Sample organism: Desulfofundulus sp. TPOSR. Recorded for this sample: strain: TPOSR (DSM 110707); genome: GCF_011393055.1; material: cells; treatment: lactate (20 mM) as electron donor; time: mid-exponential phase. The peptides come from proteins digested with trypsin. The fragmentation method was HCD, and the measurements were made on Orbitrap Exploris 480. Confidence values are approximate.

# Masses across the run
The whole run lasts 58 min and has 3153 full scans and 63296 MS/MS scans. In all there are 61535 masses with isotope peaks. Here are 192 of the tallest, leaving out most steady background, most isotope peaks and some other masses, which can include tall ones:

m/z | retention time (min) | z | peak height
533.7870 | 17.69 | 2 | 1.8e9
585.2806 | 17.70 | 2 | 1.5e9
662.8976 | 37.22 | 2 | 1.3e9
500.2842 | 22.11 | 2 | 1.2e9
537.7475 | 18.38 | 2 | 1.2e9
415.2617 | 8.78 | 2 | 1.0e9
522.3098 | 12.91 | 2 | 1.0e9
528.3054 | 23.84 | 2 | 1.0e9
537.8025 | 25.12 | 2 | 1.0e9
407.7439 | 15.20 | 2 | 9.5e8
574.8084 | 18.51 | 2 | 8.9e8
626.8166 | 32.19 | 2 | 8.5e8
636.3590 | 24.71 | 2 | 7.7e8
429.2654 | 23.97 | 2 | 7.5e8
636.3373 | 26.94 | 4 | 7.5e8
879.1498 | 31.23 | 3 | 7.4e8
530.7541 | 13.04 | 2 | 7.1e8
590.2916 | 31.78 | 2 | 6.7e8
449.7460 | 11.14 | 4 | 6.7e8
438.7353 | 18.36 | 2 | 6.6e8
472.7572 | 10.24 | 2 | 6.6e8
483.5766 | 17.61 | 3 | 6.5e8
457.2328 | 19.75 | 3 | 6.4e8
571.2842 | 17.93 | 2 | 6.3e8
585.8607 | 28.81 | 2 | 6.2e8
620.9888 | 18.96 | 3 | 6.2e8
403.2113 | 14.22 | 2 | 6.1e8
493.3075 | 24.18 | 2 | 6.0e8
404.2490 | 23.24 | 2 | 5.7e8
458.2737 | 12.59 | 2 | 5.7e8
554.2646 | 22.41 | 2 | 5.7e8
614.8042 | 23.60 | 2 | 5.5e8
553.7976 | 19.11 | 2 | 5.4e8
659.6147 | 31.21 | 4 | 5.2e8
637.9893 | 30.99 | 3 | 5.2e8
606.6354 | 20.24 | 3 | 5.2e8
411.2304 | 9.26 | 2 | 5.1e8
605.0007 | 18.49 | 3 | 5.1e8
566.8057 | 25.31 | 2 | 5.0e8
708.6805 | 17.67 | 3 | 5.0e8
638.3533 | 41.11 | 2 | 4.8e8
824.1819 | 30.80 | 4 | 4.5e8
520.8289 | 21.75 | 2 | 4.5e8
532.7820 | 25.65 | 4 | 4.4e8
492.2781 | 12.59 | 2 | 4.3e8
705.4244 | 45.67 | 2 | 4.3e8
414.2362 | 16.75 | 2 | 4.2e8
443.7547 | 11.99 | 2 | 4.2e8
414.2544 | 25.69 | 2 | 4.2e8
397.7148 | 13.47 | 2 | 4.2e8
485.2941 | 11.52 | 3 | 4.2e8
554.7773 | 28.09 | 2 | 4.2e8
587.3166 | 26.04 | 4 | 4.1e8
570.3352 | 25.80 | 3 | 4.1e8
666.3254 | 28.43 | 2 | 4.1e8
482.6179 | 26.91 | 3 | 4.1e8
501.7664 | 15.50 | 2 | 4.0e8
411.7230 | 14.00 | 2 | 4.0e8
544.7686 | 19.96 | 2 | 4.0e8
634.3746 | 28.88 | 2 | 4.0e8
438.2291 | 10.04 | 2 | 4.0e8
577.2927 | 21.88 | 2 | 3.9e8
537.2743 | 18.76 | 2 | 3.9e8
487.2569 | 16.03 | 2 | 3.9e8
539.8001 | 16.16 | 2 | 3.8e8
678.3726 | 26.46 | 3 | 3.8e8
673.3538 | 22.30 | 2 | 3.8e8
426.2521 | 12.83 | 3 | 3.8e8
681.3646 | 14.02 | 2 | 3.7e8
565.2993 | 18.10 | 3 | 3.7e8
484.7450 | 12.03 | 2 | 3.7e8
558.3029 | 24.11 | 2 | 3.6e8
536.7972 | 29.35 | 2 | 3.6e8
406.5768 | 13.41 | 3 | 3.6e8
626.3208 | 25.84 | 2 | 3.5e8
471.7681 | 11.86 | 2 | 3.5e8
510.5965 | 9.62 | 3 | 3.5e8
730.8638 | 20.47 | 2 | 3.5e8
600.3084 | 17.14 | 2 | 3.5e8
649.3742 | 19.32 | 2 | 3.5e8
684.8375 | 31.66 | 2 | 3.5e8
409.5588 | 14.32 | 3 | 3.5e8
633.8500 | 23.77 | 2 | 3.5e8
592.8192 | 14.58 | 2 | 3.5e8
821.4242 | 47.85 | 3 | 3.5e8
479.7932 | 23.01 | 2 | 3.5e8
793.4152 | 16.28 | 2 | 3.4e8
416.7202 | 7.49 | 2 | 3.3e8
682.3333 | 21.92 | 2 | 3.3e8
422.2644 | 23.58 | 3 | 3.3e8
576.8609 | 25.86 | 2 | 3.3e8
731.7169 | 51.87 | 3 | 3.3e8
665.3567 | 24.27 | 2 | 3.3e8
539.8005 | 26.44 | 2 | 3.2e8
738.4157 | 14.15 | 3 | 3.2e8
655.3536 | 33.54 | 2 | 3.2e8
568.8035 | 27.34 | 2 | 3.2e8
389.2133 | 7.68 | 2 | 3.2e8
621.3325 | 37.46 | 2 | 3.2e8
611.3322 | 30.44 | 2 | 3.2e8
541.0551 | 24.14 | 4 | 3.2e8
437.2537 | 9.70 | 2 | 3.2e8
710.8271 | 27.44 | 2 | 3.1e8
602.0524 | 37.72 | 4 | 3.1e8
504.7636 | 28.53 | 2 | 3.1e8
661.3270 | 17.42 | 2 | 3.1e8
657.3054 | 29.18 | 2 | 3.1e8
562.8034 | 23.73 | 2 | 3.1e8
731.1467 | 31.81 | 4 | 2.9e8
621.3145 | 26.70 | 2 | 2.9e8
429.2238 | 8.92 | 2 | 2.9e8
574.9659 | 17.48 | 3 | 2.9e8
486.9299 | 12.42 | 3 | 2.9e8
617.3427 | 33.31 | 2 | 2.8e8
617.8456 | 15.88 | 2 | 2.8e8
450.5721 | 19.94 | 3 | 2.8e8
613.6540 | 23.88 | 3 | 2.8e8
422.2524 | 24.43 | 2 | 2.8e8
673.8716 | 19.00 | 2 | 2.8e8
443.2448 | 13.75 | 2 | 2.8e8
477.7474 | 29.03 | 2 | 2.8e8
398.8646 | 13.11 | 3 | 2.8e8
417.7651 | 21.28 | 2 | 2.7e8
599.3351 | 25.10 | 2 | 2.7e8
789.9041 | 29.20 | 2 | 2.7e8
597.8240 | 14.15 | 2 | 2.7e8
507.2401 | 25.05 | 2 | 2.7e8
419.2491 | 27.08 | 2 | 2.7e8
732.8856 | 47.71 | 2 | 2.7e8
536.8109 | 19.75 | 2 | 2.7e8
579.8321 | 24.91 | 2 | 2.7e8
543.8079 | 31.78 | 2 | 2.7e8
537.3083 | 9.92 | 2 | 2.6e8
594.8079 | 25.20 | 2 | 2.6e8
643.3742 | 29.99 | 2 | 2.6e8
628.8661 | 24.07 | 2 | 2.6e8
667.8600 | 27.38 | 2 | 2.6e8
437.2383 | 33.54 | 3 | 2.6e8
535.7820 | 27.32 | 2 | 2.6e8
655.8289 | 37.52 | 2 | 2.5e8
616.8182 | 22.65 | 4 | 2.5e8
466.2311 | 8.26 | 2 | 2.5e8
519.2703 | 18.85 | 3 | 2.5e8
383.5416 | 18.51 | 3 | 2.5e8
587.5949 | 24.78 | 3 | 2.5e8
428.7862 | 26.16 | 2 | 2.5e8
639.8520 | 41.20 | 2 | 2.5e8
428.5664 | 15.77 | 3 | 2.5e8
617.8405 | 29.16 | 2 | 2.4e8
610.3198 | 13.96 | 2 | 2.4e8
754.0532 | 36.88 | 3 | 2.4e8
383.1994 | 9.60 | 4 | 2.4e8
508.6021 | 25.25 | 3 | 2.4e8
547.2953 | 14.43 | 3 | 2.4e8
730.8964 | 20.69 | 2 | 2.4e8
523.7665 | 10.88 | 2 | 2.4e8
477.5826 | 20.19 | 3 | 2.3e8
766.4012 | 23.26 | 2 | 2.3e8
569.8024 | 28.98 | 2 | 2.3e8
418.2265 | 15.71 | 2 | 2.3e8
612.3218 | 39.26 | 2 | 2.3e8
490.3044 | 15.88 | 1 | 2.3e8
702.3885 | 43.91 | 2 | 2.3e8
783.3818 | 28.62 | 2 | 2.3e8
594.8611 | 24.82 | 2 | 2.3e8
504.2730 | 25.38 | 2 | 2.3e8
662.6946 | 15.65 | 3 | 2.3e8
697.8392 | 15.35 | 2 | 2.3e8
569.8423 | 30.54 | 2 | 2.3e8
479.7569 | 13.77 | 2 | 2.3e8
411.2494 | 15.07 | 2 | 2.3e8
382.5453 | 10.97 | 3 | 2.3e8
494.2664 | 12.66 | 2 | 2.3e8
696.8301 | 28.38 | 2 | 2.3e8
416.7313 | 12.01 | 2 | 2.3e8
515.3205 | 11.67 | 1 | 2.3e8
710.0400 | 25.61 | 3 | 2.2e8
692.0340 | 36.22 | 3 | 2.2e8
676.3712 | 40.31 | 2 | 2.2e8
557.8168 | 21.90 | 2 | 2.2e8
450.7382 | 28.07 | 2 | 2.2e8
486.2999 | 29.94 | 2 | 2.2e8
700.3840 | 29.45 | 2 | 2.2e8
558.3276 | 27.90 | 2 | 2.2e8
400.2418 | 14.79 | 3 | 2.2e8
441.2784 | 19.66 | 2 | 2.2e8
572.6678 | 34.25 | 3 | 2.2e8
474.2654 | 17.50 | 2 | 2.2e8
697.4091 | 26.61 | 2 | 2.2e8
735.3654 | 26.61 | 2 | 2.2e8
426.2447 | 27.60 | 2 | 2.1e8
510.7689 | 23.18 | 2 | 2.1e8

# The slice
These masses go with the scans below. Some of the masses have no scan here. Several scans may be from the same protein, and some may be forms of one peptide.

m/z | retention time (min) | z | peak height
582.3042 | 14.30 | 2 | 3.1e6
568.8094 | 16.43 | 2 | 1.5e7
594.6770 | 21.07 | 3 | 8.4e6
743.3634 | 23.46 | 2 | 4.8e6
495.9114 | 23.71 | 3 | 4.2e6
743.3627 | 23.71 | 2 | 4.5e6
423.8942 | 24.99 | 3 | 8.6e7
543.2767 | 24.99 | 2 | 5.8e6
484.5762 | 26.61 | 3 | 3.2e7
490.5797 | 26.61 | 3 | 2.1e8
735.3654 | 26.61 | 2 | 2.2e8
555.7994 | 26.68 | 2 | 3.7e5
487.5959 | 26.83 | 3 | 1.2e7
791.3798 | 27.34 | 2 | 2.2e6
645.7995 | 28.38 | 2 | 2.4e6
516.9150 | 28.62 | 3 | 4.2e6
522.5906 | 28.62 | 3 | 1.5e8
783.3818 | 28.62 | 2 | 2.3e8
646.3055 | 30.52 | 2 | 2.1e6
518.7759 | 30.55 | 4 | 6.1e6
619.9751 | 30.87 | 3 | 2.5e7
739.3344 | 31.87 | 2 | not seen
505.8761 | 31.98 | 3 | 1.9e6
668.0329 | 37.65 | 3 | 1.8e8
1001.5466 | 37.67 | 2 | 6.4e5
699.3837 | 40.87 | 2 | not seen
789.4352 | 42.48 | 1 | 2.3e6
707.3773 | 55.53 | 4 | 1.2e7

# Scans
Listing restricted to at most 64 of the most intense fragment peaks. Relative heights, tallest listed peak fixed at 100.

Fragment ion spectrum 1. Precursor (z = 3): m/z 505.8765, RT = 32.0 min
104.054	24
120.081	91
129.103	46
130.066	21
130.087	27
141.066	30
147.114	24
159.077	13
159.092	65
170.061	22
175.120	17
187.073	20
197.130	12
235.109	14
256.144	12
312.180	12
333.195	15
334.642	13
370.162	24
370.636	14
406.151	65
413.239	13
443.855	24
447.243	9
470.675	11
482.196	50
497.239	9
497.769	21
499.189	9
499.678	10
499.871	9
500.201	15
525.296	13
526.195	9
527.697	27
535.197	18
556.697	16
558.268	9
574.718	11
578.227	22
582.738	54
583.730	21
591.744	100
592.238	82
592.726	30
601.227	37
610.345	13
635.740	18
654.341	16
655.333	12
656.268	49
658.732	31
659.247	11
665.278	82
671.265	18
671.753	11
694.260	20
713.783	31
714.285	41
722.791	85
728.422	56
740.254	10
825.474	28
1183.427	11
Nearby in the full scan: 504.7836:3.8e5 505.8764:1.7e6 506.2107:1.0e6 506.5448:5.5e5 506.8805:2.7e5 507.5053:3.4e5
Peptide call: ADFPNLDEENWK with a calcium ion in place of two protons (+37.947 Da) (unlocalised), fairly confident
Source protein: Adenylylsulfate reductase subunit A (SAMN02745219_03058, A0A1M6L506, Desulfofundulus thermosubterraneus)
Annotated peaks:
- 120.081: imm. F
- 129.103: y1-H2O
- 130.087: y1-NH3
- 147.114: y1
- 159.077: a2
- 159.092: imm. W
- 187.073: b2
- 333.195: y2
- 443.855: y10^3
- 447.243: y3
- 482.196: y11^3
- 499.871: parent-H2O^3
- 500.201: parent-NH3^3
- 558.268: y4-H2O
- 582.738: y9-H2O^2
- 591.744: y9^2
- 656.268: y10-H2O^2
- 665.278: y10^2
- 713.783: y11-H2O^2
- 714.285: y11-NH3^2
- 722.791: y11^2
- 1183.427: b10

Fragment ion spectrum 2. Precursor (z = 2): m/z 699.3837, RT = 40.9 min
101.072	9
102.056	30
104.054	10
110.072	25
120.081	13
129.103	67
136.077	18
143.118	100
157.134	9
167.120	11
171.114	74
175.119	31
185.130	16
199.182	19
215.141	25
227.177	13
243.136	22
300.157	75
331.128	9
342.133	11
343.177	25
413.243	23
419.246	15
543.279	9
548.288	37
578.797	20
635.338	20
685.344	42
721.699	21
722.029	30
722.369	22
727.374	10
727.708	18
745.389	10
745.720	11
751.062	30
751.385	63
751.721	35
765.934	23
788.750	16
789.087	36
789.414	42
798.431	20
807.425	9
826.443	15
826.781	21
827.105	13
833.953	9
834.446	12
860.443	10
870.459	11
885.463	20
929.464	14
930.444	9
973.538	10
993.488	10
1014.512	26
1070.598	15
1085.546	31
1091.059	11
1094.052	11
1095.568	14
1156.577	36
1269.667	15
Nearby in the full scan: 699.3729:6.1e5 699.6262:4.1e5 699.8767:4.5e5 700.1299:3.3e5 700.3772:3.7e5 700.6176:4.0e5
Peptide call: KLAAESLHELMR, confident
Source protein: Adenylylsulfate reductase subunit A (SAMN02745219_03058, A0A1M6L506, Desulfofundulus thermosubterraneus)
Annotated peaks:
- 102.056: imm. E
- 104.054: imm. M
- 110.072: imm. H
- 175.119: y1
- 419.246: y3
- 543.279: y9^2
- 548.288: y4
- 578.797: y10^2
- 635.338: y11^2
- 685.344: y5
- 798.431: y6
- 885.463: y7
- 1014.512: y8
- 1085.546: y9
- 1156.577: y10
- 1269.667: y11

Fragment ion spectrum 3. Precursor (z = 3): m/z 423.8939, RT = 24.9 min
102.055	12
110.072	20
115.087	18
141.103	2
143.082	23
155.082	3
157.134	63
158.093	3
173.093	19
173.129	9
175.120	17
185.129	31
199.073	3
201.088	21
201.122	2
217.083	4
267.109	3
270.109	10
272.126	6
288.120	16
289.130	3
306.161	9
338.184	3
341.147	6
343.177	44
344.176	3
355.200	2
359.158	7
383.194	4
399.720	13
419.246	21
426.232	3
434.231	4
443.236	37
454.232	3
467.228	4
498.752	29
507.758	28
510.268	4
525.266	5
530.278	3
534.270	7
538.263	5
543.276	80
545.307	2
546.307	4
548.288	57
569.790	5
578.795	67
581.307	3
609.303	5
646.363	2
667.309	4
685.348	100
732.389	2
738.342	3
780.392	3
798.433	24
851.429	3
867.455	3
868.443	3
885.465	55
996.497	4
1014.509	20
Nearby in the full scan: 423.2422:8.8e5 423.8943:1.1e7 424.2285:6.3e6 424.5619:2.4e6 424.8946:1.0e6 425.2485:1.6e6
Against scan 2, this peptide measures about 128.09 Da lighter. Shared peaks include scan 2's y3, y4, y5, y6, y7, y8, y9^2 and y10^2.
Peptide call: LAAESLHELMR, confident
Source protein: Adenylylsulfate reductase subunit A (SAMN02745219_03058, A0A1M6L506, Desulfofundulus thermosubterraneus)
Annotated peaks:
- 102.055: imm. E
- 110.072: imm. H
- 115.087: internal-AA-CO
- 143.082: internal-AA
- 157.134: a2
- 158.093: y1-NH3
- 173.093: internal-AE-CO
- 173.129: internal-SL-CO
- 175.120: y1
- 185.129: b2
- 199.073: internal-ES-H2O
- 201.088: internal-AE
- 201.122: internal-SL
- 217.083: internal-ES
- 267.109: internal-HE
- 270.109: internal-AES-H2O
- 272.126: internal-AAE
- 288.120: internal-AES
- 306.161: y2
- 338.184: internal-SLH
- 343.177: y5^2
- 359.158: internal-AAES
- 399.720: y6^2
- 419.246: y3
- 434.231: y7-H2O^2
- 443.236: y7^2
- 454.232: b5-H2O
- 467.228: internal-ESLH
- 498.752: y8-H2O^2
- 507.758: y8^2
- 530.278: y4-H2O
- 534.270: y9-H2O^2
- 543.276: y9^2
- 548.288: y4
- 569.790: y10-H2O^2
- 578.795: y10^2
- 685.348: y5
- 798.433: y6
- 851.429: b8
- 867.455: y7-H2O
- 868.443: y7-NH3
- 885.465: y7
- 996.497: y8-H2O
- 1014.509: y8

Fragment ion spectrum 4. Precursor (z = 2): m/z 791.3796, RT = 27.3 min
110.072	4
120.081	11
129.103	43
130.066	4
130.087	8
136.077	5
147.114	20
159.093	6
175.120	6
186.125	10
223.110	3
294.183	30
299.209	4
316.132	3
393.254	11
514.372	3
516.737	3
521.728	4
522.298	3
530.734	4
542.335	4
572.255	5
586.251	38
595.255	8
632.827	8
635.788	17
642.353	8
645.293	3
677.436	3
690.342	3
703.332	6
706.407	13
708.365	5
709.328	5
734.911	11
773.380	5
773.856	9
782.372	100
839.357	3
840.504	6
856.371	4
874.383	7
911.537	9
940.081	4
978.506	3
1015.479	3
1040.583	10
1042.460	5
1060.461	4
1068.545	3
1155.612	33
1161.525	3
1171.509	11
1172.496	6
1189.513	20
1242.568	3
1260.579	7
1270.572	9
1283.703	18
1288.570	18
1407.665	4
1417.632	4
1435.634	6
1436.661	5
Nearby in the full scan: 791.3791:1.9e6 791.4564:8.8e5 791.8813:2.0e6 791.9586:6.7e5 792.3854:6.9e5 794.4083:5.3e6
Peptide call: W(+15.99)DRNTGQWEVFK, fairly confident
Source protein: Adenylylsulfate reductase subunit A (SAMN02745219_03058, A0A1M6L506, Desulfofundulus thermosubterraneus)
Annotated peaks:
- 120.081: imm. F
- 129.103: y1-H2O
- 130.087: y1-NH3
- 147.114: y1
- 159.093: imm. W
- 294.183: y2
- 316.132: internal-WE
- 393.254: y3
- 521.728: b8-H2O^2
- 522.298: y4
- 530.734: b8^2
- 586.251: b9-H2O^2
- 595.255: b9^2
- 632.827: y10^2
- 635.788: b10-H2O^2
- 690.342: y11^2
- 708.365: y5
- 709.328: b11-H2O^2
- 782.372: parent-H2O^2
- 856.371: b7-H2O
- 874.383: b7
- 1042.460: b8-H2O
- 1060.461: b8
- 1171.509: b9-H2O
- 1172.496: b9-NH3
- 1189.513: b9
- 1260.579: a10
- 1270.572: b10-H2O
- 1288.570: b10
- 1417.632: b11-H2O
- 1435.634: b11

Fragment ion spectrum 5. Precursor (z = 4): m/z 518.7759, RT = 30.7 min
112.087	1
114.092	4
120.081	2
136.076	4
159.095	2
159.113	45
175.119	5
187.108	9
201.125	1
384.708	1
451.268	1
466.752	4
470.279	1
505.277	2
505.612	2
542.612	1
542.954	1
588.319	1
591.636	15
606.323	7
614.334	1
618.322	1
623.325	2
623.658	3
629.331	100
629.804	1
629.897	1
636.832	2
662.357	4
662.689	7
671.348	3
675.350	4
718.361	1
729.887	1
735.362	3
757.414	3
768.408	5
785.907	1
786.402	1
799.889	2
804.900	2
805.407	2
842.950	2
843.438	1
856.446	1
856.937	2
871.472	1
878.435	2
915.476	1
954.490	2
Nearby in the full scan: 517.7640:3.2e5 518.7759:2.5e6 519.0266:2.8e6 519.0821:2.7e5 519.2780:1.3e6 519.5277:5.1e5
Peptide call: SVLFREETRWPGYYIR, confident
Source protein: Adenylylsulfate reductase subunit A (SAMN02745219_03058, A0A1M6L506, Desulfofundulus thermosubterraneus)
Annotated peaks:
- 112.087: imm. R-NH3
- 120.081: imm. F
- 136.076: imm. Y
- 159.095: imm. W
- 159.113: a2
- 175.119: y1
- 187.108: b2
- 384.708: y6^2
- 451.268: y3
- 542.612: y12^3
- 591.636: y13^3
- 606.323: y9^2
- 614.334: y4
- 629.331: y14^3
- 662.357: y15^3
- 662.689: y15^3 M+1
- 671.348: y5
- 729.887: b12^2
- 735.362: y11^2
- 768.408: y6
- 804.900: y12-NH3^2
- 805.407: y12-NH3^2 M+1
- 843.438: b7-H2O
- 878.435: y13-NH3^2
- 954.490: y7

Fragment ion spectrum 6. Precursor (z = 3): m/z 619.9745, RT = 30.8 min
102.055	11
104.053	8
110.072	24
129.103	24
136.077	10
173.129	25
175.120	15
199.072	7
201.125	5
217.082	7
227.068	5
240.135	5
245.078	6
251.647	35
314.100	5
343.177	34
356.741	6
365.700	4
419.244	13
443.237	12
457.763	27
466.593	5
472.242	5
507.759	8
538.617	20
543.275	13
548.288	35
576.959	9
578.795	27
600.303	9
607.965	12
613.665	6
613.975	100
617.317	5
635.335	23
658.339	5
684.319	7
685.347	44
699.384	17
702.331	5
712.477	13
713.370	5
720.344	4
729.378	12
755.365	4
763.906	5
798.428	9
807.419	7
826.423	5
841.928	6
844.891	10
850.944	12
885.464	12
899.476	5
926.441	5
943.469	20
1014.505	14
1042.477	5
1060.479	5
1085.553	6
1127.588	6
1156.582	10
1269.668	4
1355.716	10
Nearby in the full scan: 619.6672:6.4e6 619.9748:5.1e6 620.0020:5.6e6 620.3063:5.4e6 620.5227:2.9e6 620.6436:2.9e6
Relative to scan 2, this peptide measures about 460.15 Da heavier. Recurring here: that scan's y7, y8, y9, y9^2, y10, y10^2, y11 and y11^2.
Peptide call: EDSEKLAAESLHELMR, confident
Source protein: Adenylylsulfate reductase subunit A (SAMN02745219_03058, A0A1M6L506, Desulfofundulus thermosubterraneus)
Annotated peaks:
- 102.055: a1
- 104.053: imm. M
- 110.072: imm. H
- 173.129: internal-SL-CO
- 175.120: y1
- 201.125: internal-SL
- 217.082: a2
- 227.068: b2-H2O
- 245.078: b2
- 314.100: b3-H2O
- 343.177: y5^2
- 419.244: y3
- 443.237: y7^2
- 507.759: y8^2
- 538.617: y14^3
- 543.275: y9^2
- 548.288: y4
- 576.959: y15^3
- 578.795: y10^2
- 613.975: parent-H2O^3
- 635.335: y11^2
- 684.319: b6-H2O
- 685.347: y5
- 699.384: y12^2
- 702.331: b6
- 720.344: b13^2
- 755.365: b7-H2O
- 763.906: y13^2
- 798.428: y6
- 807.419: y14^2
- 885.464: y7
- 1014.505: y8
- 1042.477: b10-H2O
- 1060.479: b10
- 1085.553: y9
- 1156.582: y10
- 1269.668: y11
Apparently also in the isolation window: RMLQEAVDALIDNGRR, charge 3, m/z 619.67; its peaks: y5 617.317, b5 658.339, b6 729.378, b8 943.469, b10 1127.588

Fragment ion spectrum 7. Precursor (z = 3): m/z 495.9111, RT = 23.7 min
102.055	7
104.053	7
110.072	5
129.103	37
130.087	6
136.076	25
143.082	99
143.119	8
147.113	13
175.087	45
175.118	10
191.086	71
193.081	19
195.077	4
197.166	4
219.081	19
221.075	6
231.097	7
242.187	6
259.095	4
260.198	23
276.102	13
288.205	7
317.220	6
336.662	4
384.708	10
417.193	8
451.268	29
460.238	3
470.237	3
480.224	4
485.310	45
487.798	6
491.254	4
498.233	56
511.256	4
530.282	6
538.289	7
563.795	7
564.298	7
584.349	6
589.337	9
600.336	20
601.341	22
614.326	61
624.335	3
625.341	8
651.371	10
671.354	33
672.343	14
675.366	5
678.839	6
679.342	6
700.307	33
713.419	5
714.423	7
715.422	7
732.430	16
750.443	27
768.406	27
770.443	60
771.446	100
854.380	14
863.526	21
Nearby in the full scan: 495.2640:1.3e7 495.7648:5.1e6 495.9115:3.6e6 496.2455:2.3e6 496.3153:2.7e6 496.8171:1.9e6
Relative to scan 5, this peptide measures about 586.36 Da lighter. Recurring here: scan 5's y1, y3, y4, y5, y6 and y6^2.
Peptide call: EETRW(+15.99)PGYYIR, leaning
Source protein: Adenylylsulfate reductase subunit A (SAMN02745219_03058, A0A1M6L506, Desulfofundulus thermosubterraneus), if the peptide is right
Annotated peaks:
- 102.055: a1
- 136.076: imm. Y
- 175.118: y1
- 231.097: a2
- 259.095: b2
- 288.205: y2
- 384.708: y6^2
- 451.268: y3
- 498.233: b4-H2O
- 563.795: y8^2
- 564.298: y8^2 M+1
- 614.326: y4
- 671.354: y5
- 678.839: y10^2
- 679.342: y10^2 M+1
- 700.307: b5-H2O
- 768.406: y6
- 854.380: b7-H2O

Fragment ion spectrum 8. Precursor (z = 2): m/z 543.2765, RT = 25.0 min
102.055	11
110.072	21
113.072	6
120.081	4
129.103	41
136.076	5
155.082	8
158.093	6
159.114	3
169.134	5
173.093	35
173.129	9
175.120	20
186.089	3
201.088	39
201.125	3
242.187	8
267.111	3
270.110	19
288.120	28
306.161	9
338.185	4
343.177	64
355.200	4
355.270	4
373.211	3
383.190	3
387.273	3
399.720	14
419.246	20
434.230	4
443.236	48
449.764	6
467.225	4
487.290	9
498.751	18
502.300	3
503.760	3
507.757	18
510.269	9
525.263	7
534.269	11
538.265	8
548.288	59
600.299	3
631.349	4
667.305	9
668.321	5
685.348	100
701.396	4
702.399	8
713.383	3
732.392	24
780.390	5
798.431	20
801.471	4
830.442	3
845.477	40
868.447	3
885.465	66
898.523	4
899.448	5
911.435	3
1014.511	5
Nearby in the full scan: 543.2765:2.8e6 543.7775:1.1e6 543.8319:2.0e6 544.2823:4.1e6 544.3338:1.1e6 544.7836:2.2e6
Against scan 3, the neutral mass is about 184.12 Da lighter. The two peak together, so the shorter may have broken off the longer in the ion source. Shared peaks include scan 3's y5, y5^2, y6, y6^2, y7, y7^2, y8 and y8^2. Shifted by that mass: that scan's b8 to 667.305 (b6 here).
Peptide call: AESLHELMR, confident
Source protein: Adenylylsulfate reductase subunit A (SAMN02745219_03058, A0A1M6L506, Desulfofundulus thermosubterraneus)
Annotated peaks:
- 102.055: imm. E
- 110.072: imm. H
- 158.093: y1-NH3
- 173.093: a2
- 173.129: internal-SL-CO
- 175.120: y1
- 201.088: b2
- 201.125: internal-SL
- 267.111: internal-HE
- 270.110: b3-H2O
- 288.120: b3
- 306.161: y2
- 338.185: internal-SLH
- 343.177: y5^2
- 383.190: b4-H2O
- 399.720: y6^2
- 419.246: y3
- 434.230: y7-H2O^2
- 443.236: y7^2
- 467.225: internal-ESLH
- 498.751: y8-H2O^2
- 507.757: y8^2
- 510.269: a5
- 534.269: parent-H2O^2
- 538.265: b5
- 548.288: y4
- 667.305: b6
- 668.321: y5-NH3
- 685.348: y5
- 780.390: b7
- 798.431: y6
- 885.465: y7
- 911.435: b8
- 1014.511: y8

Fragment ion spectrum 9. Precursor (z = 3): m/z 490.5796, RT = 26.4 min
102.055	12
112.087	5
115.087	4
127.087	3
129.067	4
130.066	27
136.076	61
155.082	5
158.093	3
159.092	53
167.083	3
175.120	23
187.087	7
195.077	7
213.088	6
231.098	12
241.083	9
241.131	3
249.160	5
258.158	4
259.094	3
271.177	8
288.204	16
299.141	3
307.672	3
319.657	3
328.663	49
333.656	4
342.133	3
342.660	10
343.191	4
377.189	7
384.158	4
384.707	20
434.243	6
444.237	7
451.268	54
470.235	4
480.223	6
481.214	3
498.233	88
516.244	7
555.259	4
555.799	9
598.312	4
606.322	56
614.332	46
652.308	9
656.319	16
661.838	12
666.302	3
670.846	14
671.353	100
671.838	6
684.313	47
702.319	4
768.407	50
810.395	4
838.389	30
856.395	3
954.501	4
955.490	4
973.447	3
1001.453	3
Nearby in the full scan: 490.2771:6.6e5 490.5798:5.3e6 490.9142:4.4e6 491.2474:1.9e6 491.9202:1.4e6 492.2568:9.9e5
Against scan 5, the neutral mass is about 602.36 Da lighter. The peaks in common include scan 5's y1, y3, y4, y5, y6, y6^2 and y9^2.
Peptide call: EETRWPGYYIR, confident
Source protein: Adenylylsulfate reductase subunit A (SAMN02745219_03058, A0A1M6L506, Desulfofundulus thermosubterraneus)
Annotated peaks:
- 102.055: a1
- 112.087: imm. R-NH3
- 127.087: internal-PG-CO
- 136.076: imm. Y
- 155.082: internal-PG
- 158.093: y1-NH3
- 159.092: imm. W
- 175.120: y1
- 231.098: a2
- 241.083: b2-H2O
- 258.158: internal-TR
- 259.094: b2
- 271.177: y2-NH3
- 288.204: y2
- 307.672: y4^2
- 342.133: b3-H2O
- 342.660: b5-H2O^2
- 343.191: internal-RW
- 384.158: internal-GYY
- 384.707: y6^2
- 434.243: y3-NH3
- 444.237: internal-TRW
- 451.268: y3
- 481.214: internal-PGYY
- 498.233: b4-H2O
- 516.244: b4
- 555.799: y8^2
- 606.322: y9^2
- 614.332: y4
- 661.838: y10-H2O^2
- 670.846: y10^2
- 671.353: y5
- 684.313: b5-H2O
- 702.319: b5
- 768.407: y6
- 838.389: b7-H2O
- 856.395: b7
- 1001.453: b8-H2O

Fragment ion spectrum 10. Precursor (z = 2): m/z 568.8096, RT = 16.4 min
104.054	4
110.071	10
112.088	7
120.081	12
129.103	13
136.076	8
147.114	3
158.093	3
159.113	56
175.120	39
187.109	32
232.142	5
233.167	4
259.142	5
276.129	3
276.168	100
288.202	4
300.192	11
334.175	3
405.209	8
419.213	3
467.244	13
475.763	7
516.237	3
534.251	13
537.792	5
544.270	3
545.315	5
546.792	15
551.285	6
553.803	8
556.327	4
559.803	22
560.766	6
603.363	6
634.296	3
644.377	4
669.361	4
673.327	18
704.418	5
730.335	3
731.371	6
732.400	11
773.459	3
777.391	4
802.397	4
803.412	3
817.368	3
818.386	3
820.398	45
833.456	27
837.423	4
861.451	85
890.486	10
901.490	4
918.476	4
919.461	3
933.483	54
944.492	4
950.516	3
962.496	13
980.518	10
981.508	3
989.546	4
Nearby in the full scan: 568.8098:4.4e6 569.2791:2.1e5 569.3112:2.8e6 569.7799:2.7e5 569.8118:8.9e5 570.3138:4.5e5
Peptide call: SVLFREETR, confident
Source protein: Adenylylsulfate reductase subunit A (SAMN02745219_03058, A0A1M6L506, Desulfofundulus thermosubterraneus)
Annotated peaks:
- 112.088: imm. R-NH3
- 120.081: imm. F
- 158.093: y1-NH3
- 159.113: a2
- 175.120: y1
- 187.109: b2
- 259.142: y2-NH3
- 276.168: y2
- 300.192: b3
- 405.209: y3
- 419.213: y6^2
- 467.244: y7-NH3^2
- 475.763: y7^2
- 516.237: y4-H2O
- 534.251: y4
- 559.803: parent-H2O^2
- 603.363: b5
- 673.327: y5-NH3
- 732.400: b6
- 820.398: y6-NH3
- 833.456: a7
- 837.423: y6
- 861.451: b7
- 933.483: y7-NH3
- 944.492: b8-H2O
- 950.516: y7
- 962.496: b8

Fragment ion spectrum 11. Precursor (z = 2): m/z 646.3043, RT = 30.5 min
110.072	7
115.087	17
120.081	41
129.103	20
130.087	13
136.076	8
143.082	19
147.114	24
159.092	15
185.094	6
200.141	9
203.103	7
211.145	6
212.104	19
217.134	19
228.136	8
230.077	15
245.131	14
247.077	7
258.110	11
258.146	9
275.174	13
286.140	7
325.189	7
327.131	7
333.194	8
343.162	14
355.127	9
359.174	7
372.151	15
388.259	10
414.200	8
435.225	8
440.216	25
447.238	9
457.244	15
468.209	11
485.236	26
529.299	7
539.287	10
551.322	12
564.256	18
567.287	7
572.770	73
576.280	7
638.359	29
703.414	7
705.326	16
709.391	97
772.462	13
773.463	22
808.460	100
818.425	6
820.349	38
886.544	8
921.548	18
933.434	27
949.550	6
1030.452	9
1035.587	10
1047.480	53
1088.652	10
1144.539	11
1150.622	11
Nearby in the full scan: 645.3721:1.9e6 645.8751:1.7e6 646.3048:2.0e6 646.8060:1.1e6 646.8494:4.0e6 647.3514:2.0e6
Against scan 1, the neutral mass is about 224.01 Da lighter. Shared peaks include that scan's y1, y2 and y3.
Peptide call: FPNLDEENWK, confident
Source protein: Adenylylsulfate reductase subunit A (SAMN02745219_03058, A0A1M6L506, Desulfofundulus thermosubterraneus)
Annotated peaks:
- 120.081: imm. F
- 129.103: y1-H2O
- 130.087: y1-NH3
- 147.114: y1
- 159.092: imm. W
- 217.134: a2
- 245.131: b2
- 325.189: internal-PNL
- 333.194: y2
- 343.162: internal-NLD
- 359.174: b3
- 440.216: internal-PNLD
- 447.238: y3
- 564.256: y9-NH3^2
- 572.770: y9^2
- 576.280: y4
- 705.326: y5
- 820.349: y6
- 933.434: y7
- 1030.452: y8-NH3
- 1047.480: y8
- 1144.539: y9

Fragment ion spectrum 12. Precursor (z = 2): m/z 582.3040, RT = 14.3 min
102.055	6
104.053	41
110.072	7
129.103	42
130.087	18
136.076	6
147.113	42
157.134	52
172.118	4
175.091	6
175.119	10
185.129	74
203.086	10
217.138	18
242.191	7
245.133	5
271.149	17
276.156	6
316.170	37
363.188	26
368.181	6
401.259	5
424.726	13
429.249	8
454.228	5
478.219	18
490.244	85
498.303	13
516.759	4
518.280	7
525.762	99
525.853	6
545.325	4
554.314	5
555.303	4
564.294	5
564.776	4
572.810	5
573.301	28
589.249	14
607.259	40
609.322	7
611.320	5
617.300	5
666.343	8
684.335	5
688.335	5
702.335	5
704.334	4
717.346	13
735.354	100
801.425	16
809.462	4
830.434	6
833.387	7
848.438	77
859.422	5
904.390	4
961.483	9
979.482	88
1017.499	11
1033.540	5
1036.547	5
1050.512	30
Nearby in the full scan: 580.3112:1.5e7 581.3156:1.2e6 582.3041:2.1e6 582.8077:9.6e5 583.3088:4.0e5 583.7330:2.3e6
Peptide call: LAMLKEDSEK, confident
Source protein: Adenylylsulfate reductase subunit A (SAMN02745219_03058, A0A1M6L506, Desulfofundulus thermosubterraneus)
Annotated peaks:
- 102.055: imm. E
- 104.053: imm. M
- 129.103: y1-H2O
- 130.087: y1-NH3
- 147.113: y1
- 157.134: a2
- 175.091: internal-AM-CO
- 185.129: b2
- 203.086: internal-AM
- 217.138: internal-ML-CO
- 245.133: internal-ML
- 276.156: y2
- 316.170: b3
- 363.188: y3
- 368.181: y6^2
- 401.259: a4
- 424.726: y7^2
- 429.249: b4
- 478.219: y4
- 490.244: y8^2
- 516.759: y9-H2O^2
- 525.762: y9^2
- 573.301: parent-H2O^2
- 589.249: y5-H2O
- 607.259: y5
- 717.346: y6-H2O
- 735.354: y6
- 801.425: b7
- 830.434: y7-H2O
- 848.438: y7
- 979.482: y8
- 1017.499: b9
- 1050.512: y9

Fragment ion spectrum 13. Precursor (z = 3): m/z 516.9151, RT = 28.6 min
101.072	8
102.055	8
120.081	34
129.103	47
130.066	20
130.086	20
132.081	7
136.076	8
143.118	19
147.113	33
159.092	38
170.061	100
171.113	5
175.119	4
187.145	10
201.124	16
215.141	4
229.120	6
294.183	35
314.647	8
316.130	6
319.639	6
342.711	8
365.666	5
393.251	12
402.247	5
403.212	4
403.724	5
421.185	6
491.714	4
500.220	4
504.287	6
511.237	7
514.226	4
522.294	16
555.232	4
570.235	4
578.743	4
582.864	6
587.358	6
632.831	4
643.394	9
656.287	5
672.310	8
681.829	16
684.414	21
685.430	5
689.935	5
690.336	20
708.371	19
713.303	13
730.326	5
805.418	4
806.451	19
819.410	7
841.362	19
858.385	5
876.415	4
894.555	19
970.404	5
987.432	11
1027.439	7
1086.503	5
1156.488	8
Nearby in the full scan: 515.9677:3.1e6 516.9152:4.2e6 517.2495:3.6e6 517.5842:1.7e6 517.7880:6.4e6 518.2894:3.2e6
Peptide call: unidentified

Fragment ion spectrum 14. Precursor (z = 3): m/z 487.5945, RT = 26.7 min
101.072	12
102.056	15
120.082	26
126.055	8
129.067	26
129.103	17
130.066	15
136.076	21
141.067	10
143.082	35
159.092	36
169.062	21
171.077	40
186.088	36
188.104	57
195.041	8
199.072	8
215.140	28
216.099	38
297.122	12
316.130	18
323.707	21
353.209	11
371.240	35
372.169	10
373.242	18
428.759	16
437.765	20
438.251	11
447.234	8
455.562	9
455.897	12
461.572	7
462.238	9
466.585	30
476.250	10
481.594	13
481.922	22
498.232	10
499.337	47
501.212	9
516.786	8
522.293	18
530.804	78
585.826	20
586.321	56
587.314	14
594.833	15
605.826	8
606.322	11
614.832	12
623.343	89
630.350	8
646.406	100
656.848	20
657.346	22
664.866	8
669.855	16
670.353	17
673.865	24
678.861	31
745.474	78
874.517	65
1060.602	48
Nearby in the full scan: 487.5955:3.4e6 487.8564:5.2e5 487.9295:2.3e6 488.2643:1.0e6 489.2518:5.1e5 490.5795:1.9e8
Peptide call: NTGQWEVFKRPV, confident
Source protein: Adenylylsulfate reductase subunit A (SAMN02745219_03058, A0A1M6L506, Desulfofundulus thermosubterraneus)
Annotated peaks:
- 101.072: imm. Q
- 102.056: imm. E
- 120.082: imm. F
- 159.092: imm. W
- 186.088: internal-GQ
- 188.104: a2
- 199.072: b2-NH3
- 215.140: y2
- 216.099: b2
- 316.130: internal-WE
- 323.707: y5^2
- 371.240: y3
- 372.169: internal-GQW
- 373.242: y6^2
- 428.759: y7-H2O^2
- 437.765: y7^2
- 481.594: parent-H2O^3
- 481.922: parent-NH3^3
- 499.337: y4
- 501.212: internal-GQWE
- 522.293: y8-NH3^2
- 530.804: y8^2
- 585.826: y9-H2O^2
- 586.321: y9-NH3^2
- 594.833: y9^2
- 614.832: y10-NH3^2
- 623.343: y10^2
- 646.406: y5
- 664.866: y11-H2O^2
- 673.865: y11^2
- 745.474: y6
- 874.517: y7
- 1060.602: y8

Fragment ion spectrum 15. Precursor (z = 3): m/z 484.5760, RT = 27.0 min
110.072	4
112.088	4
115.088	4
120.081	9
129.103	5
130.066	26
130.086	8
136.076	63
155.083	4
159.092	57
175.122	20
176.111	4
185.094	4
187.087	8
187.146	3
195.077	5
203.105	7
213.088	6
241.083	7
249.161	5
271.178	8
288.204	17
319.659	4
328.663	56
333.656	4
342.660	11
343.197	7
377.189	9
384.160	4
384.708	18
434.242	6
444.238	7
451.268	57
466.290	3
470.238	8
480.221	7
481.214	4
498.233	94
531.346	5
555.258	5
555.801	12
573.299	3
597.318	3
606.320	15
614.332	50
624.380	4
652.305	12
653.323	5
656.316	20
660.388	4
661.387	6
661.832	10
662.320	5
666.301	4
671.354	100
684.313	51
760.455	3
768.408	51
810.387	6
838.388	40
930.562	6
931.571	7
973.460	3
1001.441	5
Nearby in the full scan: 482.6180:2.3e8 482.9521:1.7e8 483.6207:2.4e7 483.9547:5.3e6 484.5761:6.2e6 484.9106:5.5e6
Compared with scan 9, this peptide measures about 18.01 Da lighter. Shared peaks include scan 9's y2, y3, y4, y5, y6, y6^2, y8^2 and y9^2. Moved by the same mass, divided by the ion's charge: that scan's b2 to 241.083, b4 to 498.233, b5 to 684.313, b7 to 838.388, y10^2 to 661.832.
Peptide call: EE(-18.01)TRWPGYYIR, tentative / EET(-18.01)RWPGYYIR, doubtful / E(-18.01)ETRWPGYYIR, doubtful
Source protein: Adenylylsulfate reductase subunit A (SAMN02745219_03058, A0A1M6L506, Desulfofundulus thermosubterraneus)
Annotated peaks for the first candidate:
- 112.088: imm. R-NH3
- 136.076: imm. Y
- 155.083: internal-PG
- 159.092: imm. W
- 175.122: y1
- 213.088: a2
- 241.083: b2
- 271.178: y2-NH3
- 288.204: y2
- 333.656: b5-H2O^2
- 342.660: b5^2
- 384.160: internal-GYY
- 384.708: y6^2
- 434.242: y3-NH3
- 444.238: internal-TRW
- 451.268: y3
- 470.238: a4
- 480.221: b4-H2O
- 481.214: internal-PGYY
- 498.233: b4
- 555.801: y8^2
- 597.318: y9-H2O^2
- 606.320: y9^2
- 614.332: y4
- 653.323: y10-NH3^2
- 656.316: a5
- 661.832: y10^2
- 666.301: b5-H2O
- 671.354: y5
- 684.313: b5
- 768.408: y6
- 810.387: a7
- 838.388: b7

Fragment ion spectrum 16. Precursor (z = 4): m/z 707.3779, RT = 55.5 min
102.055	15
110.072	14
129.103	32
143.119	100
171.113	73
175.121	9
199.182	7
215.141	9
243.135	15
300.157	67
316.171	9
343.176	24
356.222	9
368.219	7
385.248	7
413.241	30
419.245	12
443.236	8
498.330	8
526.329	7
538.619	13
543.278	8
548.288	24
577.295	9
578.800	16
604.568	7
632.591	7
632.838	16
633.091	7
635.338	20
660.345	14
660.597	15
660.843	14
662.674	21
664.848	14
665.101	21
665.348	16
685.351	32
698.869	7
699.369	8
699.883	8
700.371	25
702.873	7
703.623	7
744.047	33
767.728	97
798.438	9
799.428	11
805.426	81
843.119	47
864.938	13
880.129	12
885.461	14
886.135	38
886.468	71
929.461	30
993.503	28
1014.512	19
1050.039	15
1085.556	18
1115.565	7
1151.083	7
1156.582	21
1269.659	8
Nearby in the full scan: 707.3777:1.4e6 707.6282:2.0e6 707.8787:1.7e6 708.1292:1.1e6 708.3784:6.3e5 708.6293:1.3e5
Against scan 6, this peptide measures about 968.58 Da heavier. Recurring here: scan 6's y8, y9, y9^2, y10, y10^2, y11, y11^2 and y14^3.
Peptide call: GLELLAMLKEDSEKLAAESLHELMR, confident
Source protein: Adenylylsulfate reductase subunit A (SAMN02745219_03058, A0A1M6L506, Desulfofundulus thermosubterraneus)
Annotated peaks:
- 102.055: imm. E
- 110.072: imm. H
- 143.119: a2
- 171.113: b2
- 175.121: y1
- 215.141: internal-LE-CO
- 243.135: internal-LE
- 300.157: b3
- 316.171: internal-LAM
- 343.176: y5^2
- 356.222: internal-LEL
- 385.248: a4
- 413.241: b4
- 419.245: y3
- 443.236: y7^2
- 498.330: a5
- 526.329: b5
- 538.619: y14^3
- 543.278: y9^2
- 548.288: y4
- 578.800: y10^2
- 632.591: y22^4
- 632.838: y22^4 M+1
- 633.091: y22^4 M+2
- 635.338: y11^2
- 662.674: y17^3
- 664.848: y23^4
- 665.101: y23^4 M+1
- 665.348: y23^4 M+2
- 685.351: y5
- 700.371: y18^3
- 702.873: parent-H2O^4
- 744.047: y19^3
- 767.728: y20^3
- 798.438: y6
- 805.426: y21^3
- 843.119: y22^3
- 864.938: y15^2
- 885.461: y7
- 886.135: y23^3
- 886.468: y23^3 M+1
- 929.461: y16^2
- 993.503: y17^2
- 1014.512: y8
- 1050.039: y18^2
- 1085.556: y9
- 1115.565: y19^2
- 1151.083: y20^2
- 1156.582: y10
- 1269.659: y11

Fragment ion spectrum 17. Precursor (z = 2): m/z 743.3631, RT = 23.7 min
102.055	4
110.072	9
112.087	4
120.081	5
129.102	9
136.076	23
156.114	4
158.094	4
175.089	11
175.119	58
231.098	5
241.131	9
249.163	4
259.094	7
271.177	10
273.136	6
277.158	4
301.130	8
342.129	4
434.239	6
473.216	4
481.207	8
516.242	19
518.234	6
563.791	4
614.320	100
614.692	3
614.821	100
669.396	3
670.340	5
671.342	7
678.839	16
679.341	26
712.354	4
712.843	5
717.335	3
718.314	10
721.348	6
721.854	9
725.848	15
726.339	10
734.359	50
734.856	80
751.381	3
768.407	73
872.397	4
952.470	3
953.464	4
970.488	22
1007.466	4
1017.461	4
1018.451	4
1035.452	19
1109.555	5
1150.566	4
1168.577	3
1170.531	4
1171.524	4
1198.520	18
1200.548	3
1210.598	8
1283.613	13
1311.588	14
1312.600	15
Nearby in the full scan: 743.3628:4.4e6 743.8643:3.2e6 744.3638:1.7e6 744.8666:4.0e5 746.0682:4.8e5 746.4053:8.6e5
Against scan 9, the neutral mass is about 15.99 Da heavier. Recurring here: scan 9's b2, b4, y1, y4, y5 and y6. Moved by the same mass, divided by the ion's charge: scan 9's b5 to 718.314, b7 to 872.397, y8^2 to 563.791, y10^2 to 678.839.
Peptide call: EETRW(+15.99)PGYYIR, fairly confident
Source protein: Adenylylsulfate reductase subunit A (SAMN02745219_03058, A0A1M6L506, Desulfofundulus thermosubterraneus)
Annotated peaks:
- 102.055: a1
- 112.087: imm. R-NH3
- 136.076: imm. Y
- 158.094: y1-NH3
- 175.119: y1
- 231.098: a2
- 259.094: b2
- 271.177: y2-NH3
- 342.129: b3-H2O
- 434.239: y3-NH3
- 481.207: internal-PGYY
- 516.242: b4
- 518.234: b8^2
- 563.791: y8^2
- 614.320: y4
- 671.342: y5
- 678.839: y10^2
- 679.341: y10^2 M+1
- 718.314: b5
- 734.359: parent-H2O^2
- 734.856: parent-NH3^2
- 751.381: y6-NH3
- 768.407: y6
- 872.397: b7
- 953.464: y7-NH3
- 970.488: y7
- 1007.466: a8
- 1017.461: b8-H2O
- 1035.452: b8
- 1109.555: y8-NH3
- 1170.531: a9
- 1198.520: b9
- 1210.598: y9-NH3
- 1283.613: a10
- 1311.588: b10
- 1312.600: b10 M+1

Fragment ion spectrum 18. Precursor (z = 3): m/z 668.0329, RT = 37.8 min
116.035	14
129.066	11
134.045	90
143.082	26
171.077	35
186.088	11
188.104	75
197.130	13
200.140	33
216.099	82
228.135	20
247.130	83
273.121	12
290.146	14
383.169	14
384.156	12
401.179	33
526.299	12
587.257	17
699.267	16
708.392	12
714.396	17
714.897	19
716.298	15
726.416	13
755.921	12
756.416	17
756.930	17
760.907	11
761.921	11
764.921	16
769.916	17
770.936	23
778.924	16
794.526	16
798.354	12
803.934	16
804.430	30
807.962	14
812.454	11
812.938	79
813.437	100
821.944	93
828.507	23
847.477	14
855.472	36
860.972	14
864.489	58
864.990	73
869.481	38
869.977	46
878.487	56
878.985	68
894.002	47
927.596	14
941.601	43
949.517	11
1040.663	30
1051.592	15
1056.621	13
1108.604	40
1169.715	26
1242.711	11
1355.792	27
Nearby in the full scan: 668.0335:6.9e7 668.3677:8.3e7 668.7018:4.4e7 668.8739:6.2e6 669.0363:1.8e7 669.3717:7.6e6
Peptide call: unidentified

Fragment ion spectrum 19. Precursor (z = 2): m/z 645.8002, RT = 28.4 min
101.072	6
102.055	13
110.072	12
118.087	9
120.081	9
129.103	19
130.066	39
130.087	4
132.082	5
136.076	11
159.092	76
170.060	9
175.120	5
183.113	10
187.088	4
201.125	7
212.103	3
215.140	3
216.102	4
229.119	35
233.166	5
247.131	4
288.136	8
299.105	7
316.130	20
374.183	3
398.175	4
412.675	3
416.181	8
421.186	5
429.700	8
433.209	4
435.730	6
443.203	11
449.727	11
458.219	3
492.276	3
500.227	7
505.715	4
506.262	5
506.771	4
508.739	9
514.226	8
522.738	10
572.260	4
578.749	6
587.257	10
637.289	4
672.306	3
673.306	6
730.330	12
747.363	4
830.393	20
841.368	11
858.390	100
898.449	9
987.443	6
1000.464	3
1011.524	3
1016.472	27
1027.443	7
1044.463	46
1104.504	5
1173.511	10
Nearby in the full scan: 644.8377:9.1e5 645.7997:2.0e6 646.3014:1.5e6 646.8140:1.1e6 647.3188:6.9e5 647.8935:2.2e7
Peptide call: WDRNTGQWEV, confident
Source protein: Adenylylsulfate reductase subunit A (SAMN02745219_03058, A0A1M6L506, Desulfofundulus thermosubterraneus)
Annotated peaks:
- 101.072: imm. Q
- 102.055: imm. E
- 118.087: y1
- 159.092: imm. W
- 229.119: y2-H2O
- 247.131: y2
- 288.136: internal-WE-CO
- 316.130: internal-WE
- 421.186: b7-NH3^2
- 429.700: b7^2
- 433.209: y3
- 458.219: b3
- 514.226: b8-NH3^2
- 522.738: b8^2
- 572.260: b4
- 578.749: b9-NH3^2
- 587.257: b9^2
- 637.289: parent-NH3^2
- 673.306: b5
- 730.330: b6
- 830.393: a7
- 841.368: b7-NH3
- 858.390: b7
- 1016.472: a8
- 1027.443: b8-NH3
- 1044.463: b8
- 1104.504: y9
- 1173.511: b9

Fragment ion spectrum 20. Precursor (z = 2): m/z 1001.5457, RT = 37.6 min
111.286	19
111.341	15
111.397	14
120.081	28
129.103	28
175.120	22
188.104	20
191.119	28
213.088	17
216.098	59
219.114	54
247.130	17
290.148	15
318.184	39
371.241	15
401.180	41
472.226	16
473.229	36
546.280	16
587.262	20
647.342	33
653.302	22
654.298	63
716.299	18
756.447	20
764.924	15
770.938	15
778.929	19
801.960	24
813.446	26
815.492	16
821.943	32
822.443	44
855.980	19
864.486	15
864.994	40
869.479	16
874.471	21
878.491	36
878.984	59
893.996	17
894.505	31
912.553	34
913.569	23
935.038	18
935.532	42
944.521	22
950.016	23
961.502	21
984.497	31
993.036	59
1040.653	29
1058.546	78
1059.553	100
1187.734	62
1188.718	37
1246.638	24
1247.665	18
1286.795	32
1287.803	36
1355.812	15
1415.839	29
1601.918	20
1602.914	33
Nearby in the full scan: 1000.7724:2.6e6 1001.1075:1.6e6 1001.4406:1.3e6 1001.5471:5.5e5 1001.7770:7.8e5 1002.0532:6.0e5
Peptide call: unknown

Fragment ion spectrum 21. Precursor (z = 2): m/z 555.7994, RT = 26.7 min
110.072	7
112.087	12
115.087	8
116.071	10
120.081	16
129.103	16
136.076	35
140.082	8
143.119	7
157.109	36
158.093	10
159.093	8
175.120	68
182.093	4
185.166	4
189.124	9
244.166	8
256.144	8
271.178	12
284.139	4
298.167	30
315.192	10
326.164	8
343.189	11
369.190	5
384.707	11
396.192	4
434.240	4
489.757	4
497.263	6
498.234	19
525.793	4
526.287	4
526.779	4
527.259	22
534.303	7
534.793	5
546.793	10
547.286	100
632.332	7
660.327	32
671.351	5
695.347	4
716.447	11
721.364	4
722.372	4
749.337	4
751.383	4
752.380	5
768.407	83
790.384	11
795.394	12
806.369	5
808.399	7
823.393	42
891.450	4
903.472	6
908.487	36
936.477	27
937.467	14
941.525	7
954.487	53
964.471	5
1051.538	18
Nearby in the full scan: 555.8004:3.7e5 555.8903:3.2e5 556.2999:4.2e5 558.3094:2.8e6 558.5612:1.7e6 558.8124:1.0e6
Relative to scan 9, the neutral mass is about 359.13 Da lighter. Shared peaks include scan 9's y1, y5, y6 and y6^2. Shifted by that mass: scan 9's b5 to 343.189 (b2 here), b7 to 497.263 (b4 here).
Peptide call: RWPGYYIR, confident
Source protein: Adenylylsulfate reductase subunit A (SAMN02745219_03058, A0A1M6L506, Desulfofundulus thermosubterraneus)
Annotated peaks:
- 112.087: imm. R-NH3
- 136.076: imm. Y
- 157.109: y1-H2O
- 158.093: y1-NH3
- 159.093: imm. W
- 175.120: y1
- 256.144: internal-WP-CO
- 271.178: y2-NH3
- 284.139: internal-WP
- 315.192: a2
- 326.164: b2-NH3
- 343.189: b2
- 384.707: y6^2
- 434.240: y3-NH3
- 497.263: b4
- 546.793: parent-H2O^2
- 547.286: parent-NH3^2
- 632.332: a5
- 660.327: b5
- 671.351: y5
- 751.383: y6-NH3
- 768.407: y6
- 795.394: a6
- 806.369: b6-NH3
- 823.393: b6
- 908.487: a7
- 936.477: b7
- 937.467: y7-NH3
- 954.487: y7

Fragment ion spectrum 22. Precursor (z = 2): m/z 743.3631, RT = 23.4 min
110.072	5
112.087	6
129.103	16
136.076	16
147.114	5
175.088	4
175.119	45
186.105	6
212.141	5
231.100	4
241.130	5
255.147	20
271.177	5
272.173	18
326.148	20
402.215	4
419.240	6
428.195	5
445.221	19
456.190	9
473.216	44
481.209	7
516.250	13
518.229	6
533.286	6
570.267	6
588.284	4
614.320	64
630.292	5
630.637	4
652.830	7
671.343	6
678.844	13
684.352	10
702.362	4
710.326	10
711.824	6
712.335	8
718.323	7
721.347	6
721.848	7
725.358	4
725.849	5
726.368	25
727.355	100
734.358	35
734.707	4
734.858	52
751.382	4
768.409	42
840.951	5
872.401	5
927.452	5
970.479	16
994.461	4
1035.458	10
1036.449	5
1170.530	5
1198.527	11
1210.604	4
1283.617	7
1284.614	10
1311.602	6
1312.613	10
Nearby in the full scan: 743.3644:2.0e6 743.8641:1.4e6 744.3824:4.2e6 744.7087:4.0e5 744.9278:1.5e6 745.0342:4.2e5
The same precursor as scan 17 and at about the same time. Shared peaks include scan 17's b9, b10, y1, y4, y5, y6, y7 and y10^2.
Peptide call: EETRW(+15.99)PGYYIR, fairly confident
Source protein: Adenylylsulfate reductase subunit A (SAMN02745219_03058, A0A1M6L506, Desulfofundulus thermosubterraneus)
Annotated peaks:
- 112.087: imm. R-NH3
- 136.076: imm. Y
- 175.119: y1
- 231.100: a2
- 271.177: y2-NH3
- 428.195: b7-NH3^2
- 481.209: internal-PGYY
- 516.250: b4
- 518.229: b8^2
- 614.320: y4
- 671.343: y5
- 678.844: y10^2
- 718.323: b5
- 734.358: parent-H2O^2
- 734.858: parent-NH3^2
- 751.382: y6-NH3
- 768.409: y6
- 872.401: b7
- 970.479: y7
- 1035.458: b8
- 1170.530: a9
- 1198.527: b9
- 1210.604: y9-NH3
- 1283.617: a10
- 1284.614: a10 M+1
- 1311.602: b10
- 1312.613: b10 M+1

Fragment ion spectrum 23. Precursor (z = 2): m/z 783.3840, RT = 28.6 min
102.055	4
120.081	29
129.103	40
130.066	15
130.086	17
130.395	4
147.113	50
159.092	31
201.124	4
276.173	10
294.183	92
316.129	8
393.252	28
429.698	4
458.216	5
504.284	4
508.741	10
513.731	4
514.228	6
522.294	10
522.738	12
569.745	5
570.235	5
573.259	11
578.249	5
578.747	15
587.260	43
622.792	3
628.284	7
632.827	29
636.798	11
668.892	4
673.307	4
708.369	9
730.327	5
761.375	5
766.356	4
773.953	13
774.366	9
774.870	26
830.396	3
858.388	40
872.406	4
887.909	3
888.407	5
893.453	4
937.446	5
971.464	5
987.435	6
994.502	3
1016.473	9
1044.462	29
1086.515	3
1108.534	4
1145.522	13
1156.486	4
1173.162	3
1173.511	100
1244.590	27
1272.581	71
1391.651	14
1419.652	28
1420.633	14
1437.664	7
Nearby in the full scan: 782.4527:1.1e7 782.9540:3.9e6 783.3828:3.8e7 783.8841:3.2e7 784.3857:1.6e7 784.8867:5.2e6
Against scan 4, this peptide measures about 15.99 Da lighter. Shared peaks include that scan's y1, y2, y3, y4, y5 and y10^2. Moved by the same mass, divided by the ion's charge: scan 4's b7 to 858.388, b8 to 1044.462, b8^2 to 522.738, b9 to 1173.511, b9^2 to 587.260.
Peptide call: WDRNTGQWEVFK, confident
Source protein: Adenylylsulfate reductase subunit A (SAMN02745219_03058, A0A1M6L506, Desulfofundulus thermosubterraneus)
Annotated peaks:
- 102.055: imm. E
- 120.081: imm. F
- 129.103: y1-H2O
- 130.086: y1-NH3
- 147.113: y1
- 159.092: imm. W
- 276.173: y2-H2O
- 294.183: y2
- 316.129: internal-WE
- 393.252: y3
- 429.698: b7^2
- 458.216: b3
- 504.284: y4-H2O
- 513.731: b8-H2O^2
- 514.228: b8-NH3^2
- 522.294: y4
- 522.738: b8^2
- 578.249: b9-H2O^2
- 578.747: b9-NH3^2
- 587.260: b9^2
- 628.284: b10-NH3^2
- 632.827: y10^2
- 636.798: b10^2
- 673.307: b5
- 708.369: y5
- 730.327: b6
- 774.870: parent-NH3^2
- 830.396: a7
- 858.388: b7
- 893.453: y7
- 994.502: y8
- 1016.473: a8
- 1044.462: b8
- 1145.522: a9
- 1156.486: b9-NH3
- 1173.511: b9
- 1244.590: a10
- 1272.581: b10
- 1391.651: a11
- 1419.652: b11

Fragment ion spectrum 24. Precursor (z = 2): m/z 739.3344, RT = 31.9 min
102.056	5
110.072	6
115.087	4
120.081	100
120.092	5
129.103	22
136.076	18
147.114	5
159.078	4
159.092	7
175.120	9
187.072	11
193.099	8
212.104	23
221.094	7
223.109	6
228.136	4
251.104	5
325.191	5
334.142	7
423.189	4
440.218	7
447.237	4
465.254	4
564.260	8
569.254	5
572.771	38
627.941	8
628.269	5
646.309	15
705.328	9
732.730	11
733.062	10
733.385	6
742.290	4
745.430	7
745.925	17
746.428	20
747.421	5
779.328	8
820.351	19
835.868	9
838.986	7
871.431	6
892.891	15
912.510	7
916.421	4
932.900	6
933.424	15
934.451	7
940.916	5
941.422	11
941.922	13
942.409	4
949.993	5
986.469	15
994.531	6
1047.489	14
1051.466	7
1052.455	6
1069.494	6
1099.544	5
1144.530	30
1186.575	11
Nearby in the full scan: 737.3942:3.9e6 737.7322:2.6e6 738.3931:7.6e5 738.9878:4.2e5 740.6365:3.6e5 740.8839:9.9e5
Compared with scan 1, the neutral mass is about 37.95 Da lighter. Recurring here: that scan's b2, y1 and y3. Shifted by that mass, divided by the ion's charge: scan 1's y9^2 to 572.771, y10^2 to 646.309.
Peptide call: ADFPNLDEENWK, confident
Source protein: Adenylylsulfate reductase subunit A (SAMN02745219_03058, A0A1M6L506, Desulfofundulus thermosubterraneus)
Annotated peaks:
- 102.056: imm. E
- 120.081: imm. F
- 129.103: y1-H2O
- 147.114: y1
- 159.078: a2
- 159.092: imm. W
- 187.072: b2
- 212.104: internal-PN
- 228.136: internal-NL
- 325.191: internal-PNL
- 334.142: b3
- 440.218: internal-PNLD
- 447.237: y3
- 564.260: y9-NH3^2
- 572.771: y9^2
- 646.309: y10^2
- 705.328: y5
- 820.351: y6
- 916.421: y7-NH3
- 1047.489: y8
- 1144.530: y9

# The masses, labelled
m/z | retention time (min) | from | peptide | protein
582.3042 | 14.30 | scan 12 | LAMLKEDSEK | Adenylylsulfate reductase subunit A (A0A1M6L506)
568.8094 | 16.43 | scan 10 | SVLFREETR | Adenylylsulfate reductase subunit A (A0A1M6L506)
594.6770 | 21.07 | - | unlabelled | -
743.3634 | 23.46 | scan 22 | EETRW(+15.99)PGYYIR | Adenylylsulfate reductase subunit A (A0A1M6L506)
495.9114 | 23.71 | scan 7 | EETRW(+15.99)PGYYIR (uncertain) | Adenylylsulfate reductase subunit A (A0A1M6L506), if the peptide is right
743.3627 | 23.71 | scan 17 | EETRW(+15.99)PGYYIR | Adenylylsulfate reductase subunit A (A0A1M6L506)
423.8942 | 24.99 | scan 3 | LAAESLHELMR | Adenylylsulfate reductase subunit A (A0A1M6L506)
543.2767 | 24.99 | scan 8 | AESLHELMR | Adenylylsulfate reductase subunit A (A0A1M6L506)
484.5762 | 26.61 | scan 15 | EE(-18.01)TRWPGYYIR (site uncertain) | Adenylylsulfate reductase subunit A (A0A1M6L506)
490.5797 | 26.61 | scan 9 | EETRWPGYYIR | Adenylylsulfate reductase subunit A (A0A1M6L506)
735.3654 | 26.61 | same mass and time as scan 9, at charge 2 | EETRWPGYYIR | Adenylylsulfate reductase subunit A (A0A1M6L506)
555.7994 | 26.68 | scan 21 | RWPGYYIR | Adenylylsulfate reductase subunit A (A0A1M6L506)
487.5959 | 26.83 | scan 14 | NTGQWEVFKRPV | Adenylylsulfate reductase subunit A (A0A1M6L506)
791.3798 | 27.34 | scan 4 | W(+15.99)DRNTGQWEVFK | Adenylylsulfate reductase subunit A (A0A1M6L506)
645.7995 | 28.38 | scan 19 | WDRNTGQWEV | Adenylylsulfate reductase subunit A (A0A1M6L506)
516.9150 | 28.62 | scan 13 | unlabelled | -
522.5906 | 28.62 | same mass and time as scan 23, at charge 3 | WDRNTGQWEVFK | Adenylylsulfate reductase subunit A (A0A1M6L506)
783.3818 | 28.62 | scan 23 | WDRNTGQWEVFK | Adenylylsulfate reductase subunit A (A0A1M6L506)
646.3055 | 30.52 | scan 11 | FPNLDEENWK | Adenylylsulfate reductase subunit A (A0A1M6L506)
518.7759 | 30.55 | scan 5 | SVLFREETRWPGYYIR | Adenylylsulfate reductase subunit A (A0A1M6L506)
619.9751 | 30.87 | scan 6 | EDSEKLAAESLHELMR | Adenylylsulfate reductase subunit A (A0A1M6L506)
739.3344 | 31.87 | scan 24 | ADFPNLDEENWK | Adenylylsulfate reductase subunit A (A0A1M6L506)
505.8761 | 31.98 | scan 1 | ADFPNLDEENWK plus a calcium ion in place of two protons (+37.947 Da), site not determined | Adenylylsulfate reductase subunit A (A0A1M6L506)
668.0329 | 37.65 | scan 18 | unlabelled | -
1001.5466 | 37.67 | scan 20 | unlabelled | -
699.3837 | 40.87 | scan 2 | KLAAESLHELMR | Adenylylsulfate reductase subunit A (A0A1M6L506)
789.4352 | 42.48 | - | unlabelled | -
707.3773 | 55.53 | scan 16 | GLELLAMLKEDSEKLAAESLHELMR | Adenylylsulfate reductase subunit A (A0A1M6L506)

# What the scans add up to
- Scans 1, 2, 3, 4, 5, 6, 8, 9, 10, 11, 12, 14, 15, 16, 17, 19, 21, 22, 23 and 24: 15 peptides of Adenylylsulfate reductase subunit A (SAMN02745219_03058, A0A1M6L506, Desulfofundulus thermosubterraneus). These scans cover residues 533-557, 574-601 and 608-622 of its 627 residues. Scan 7 may belong here too.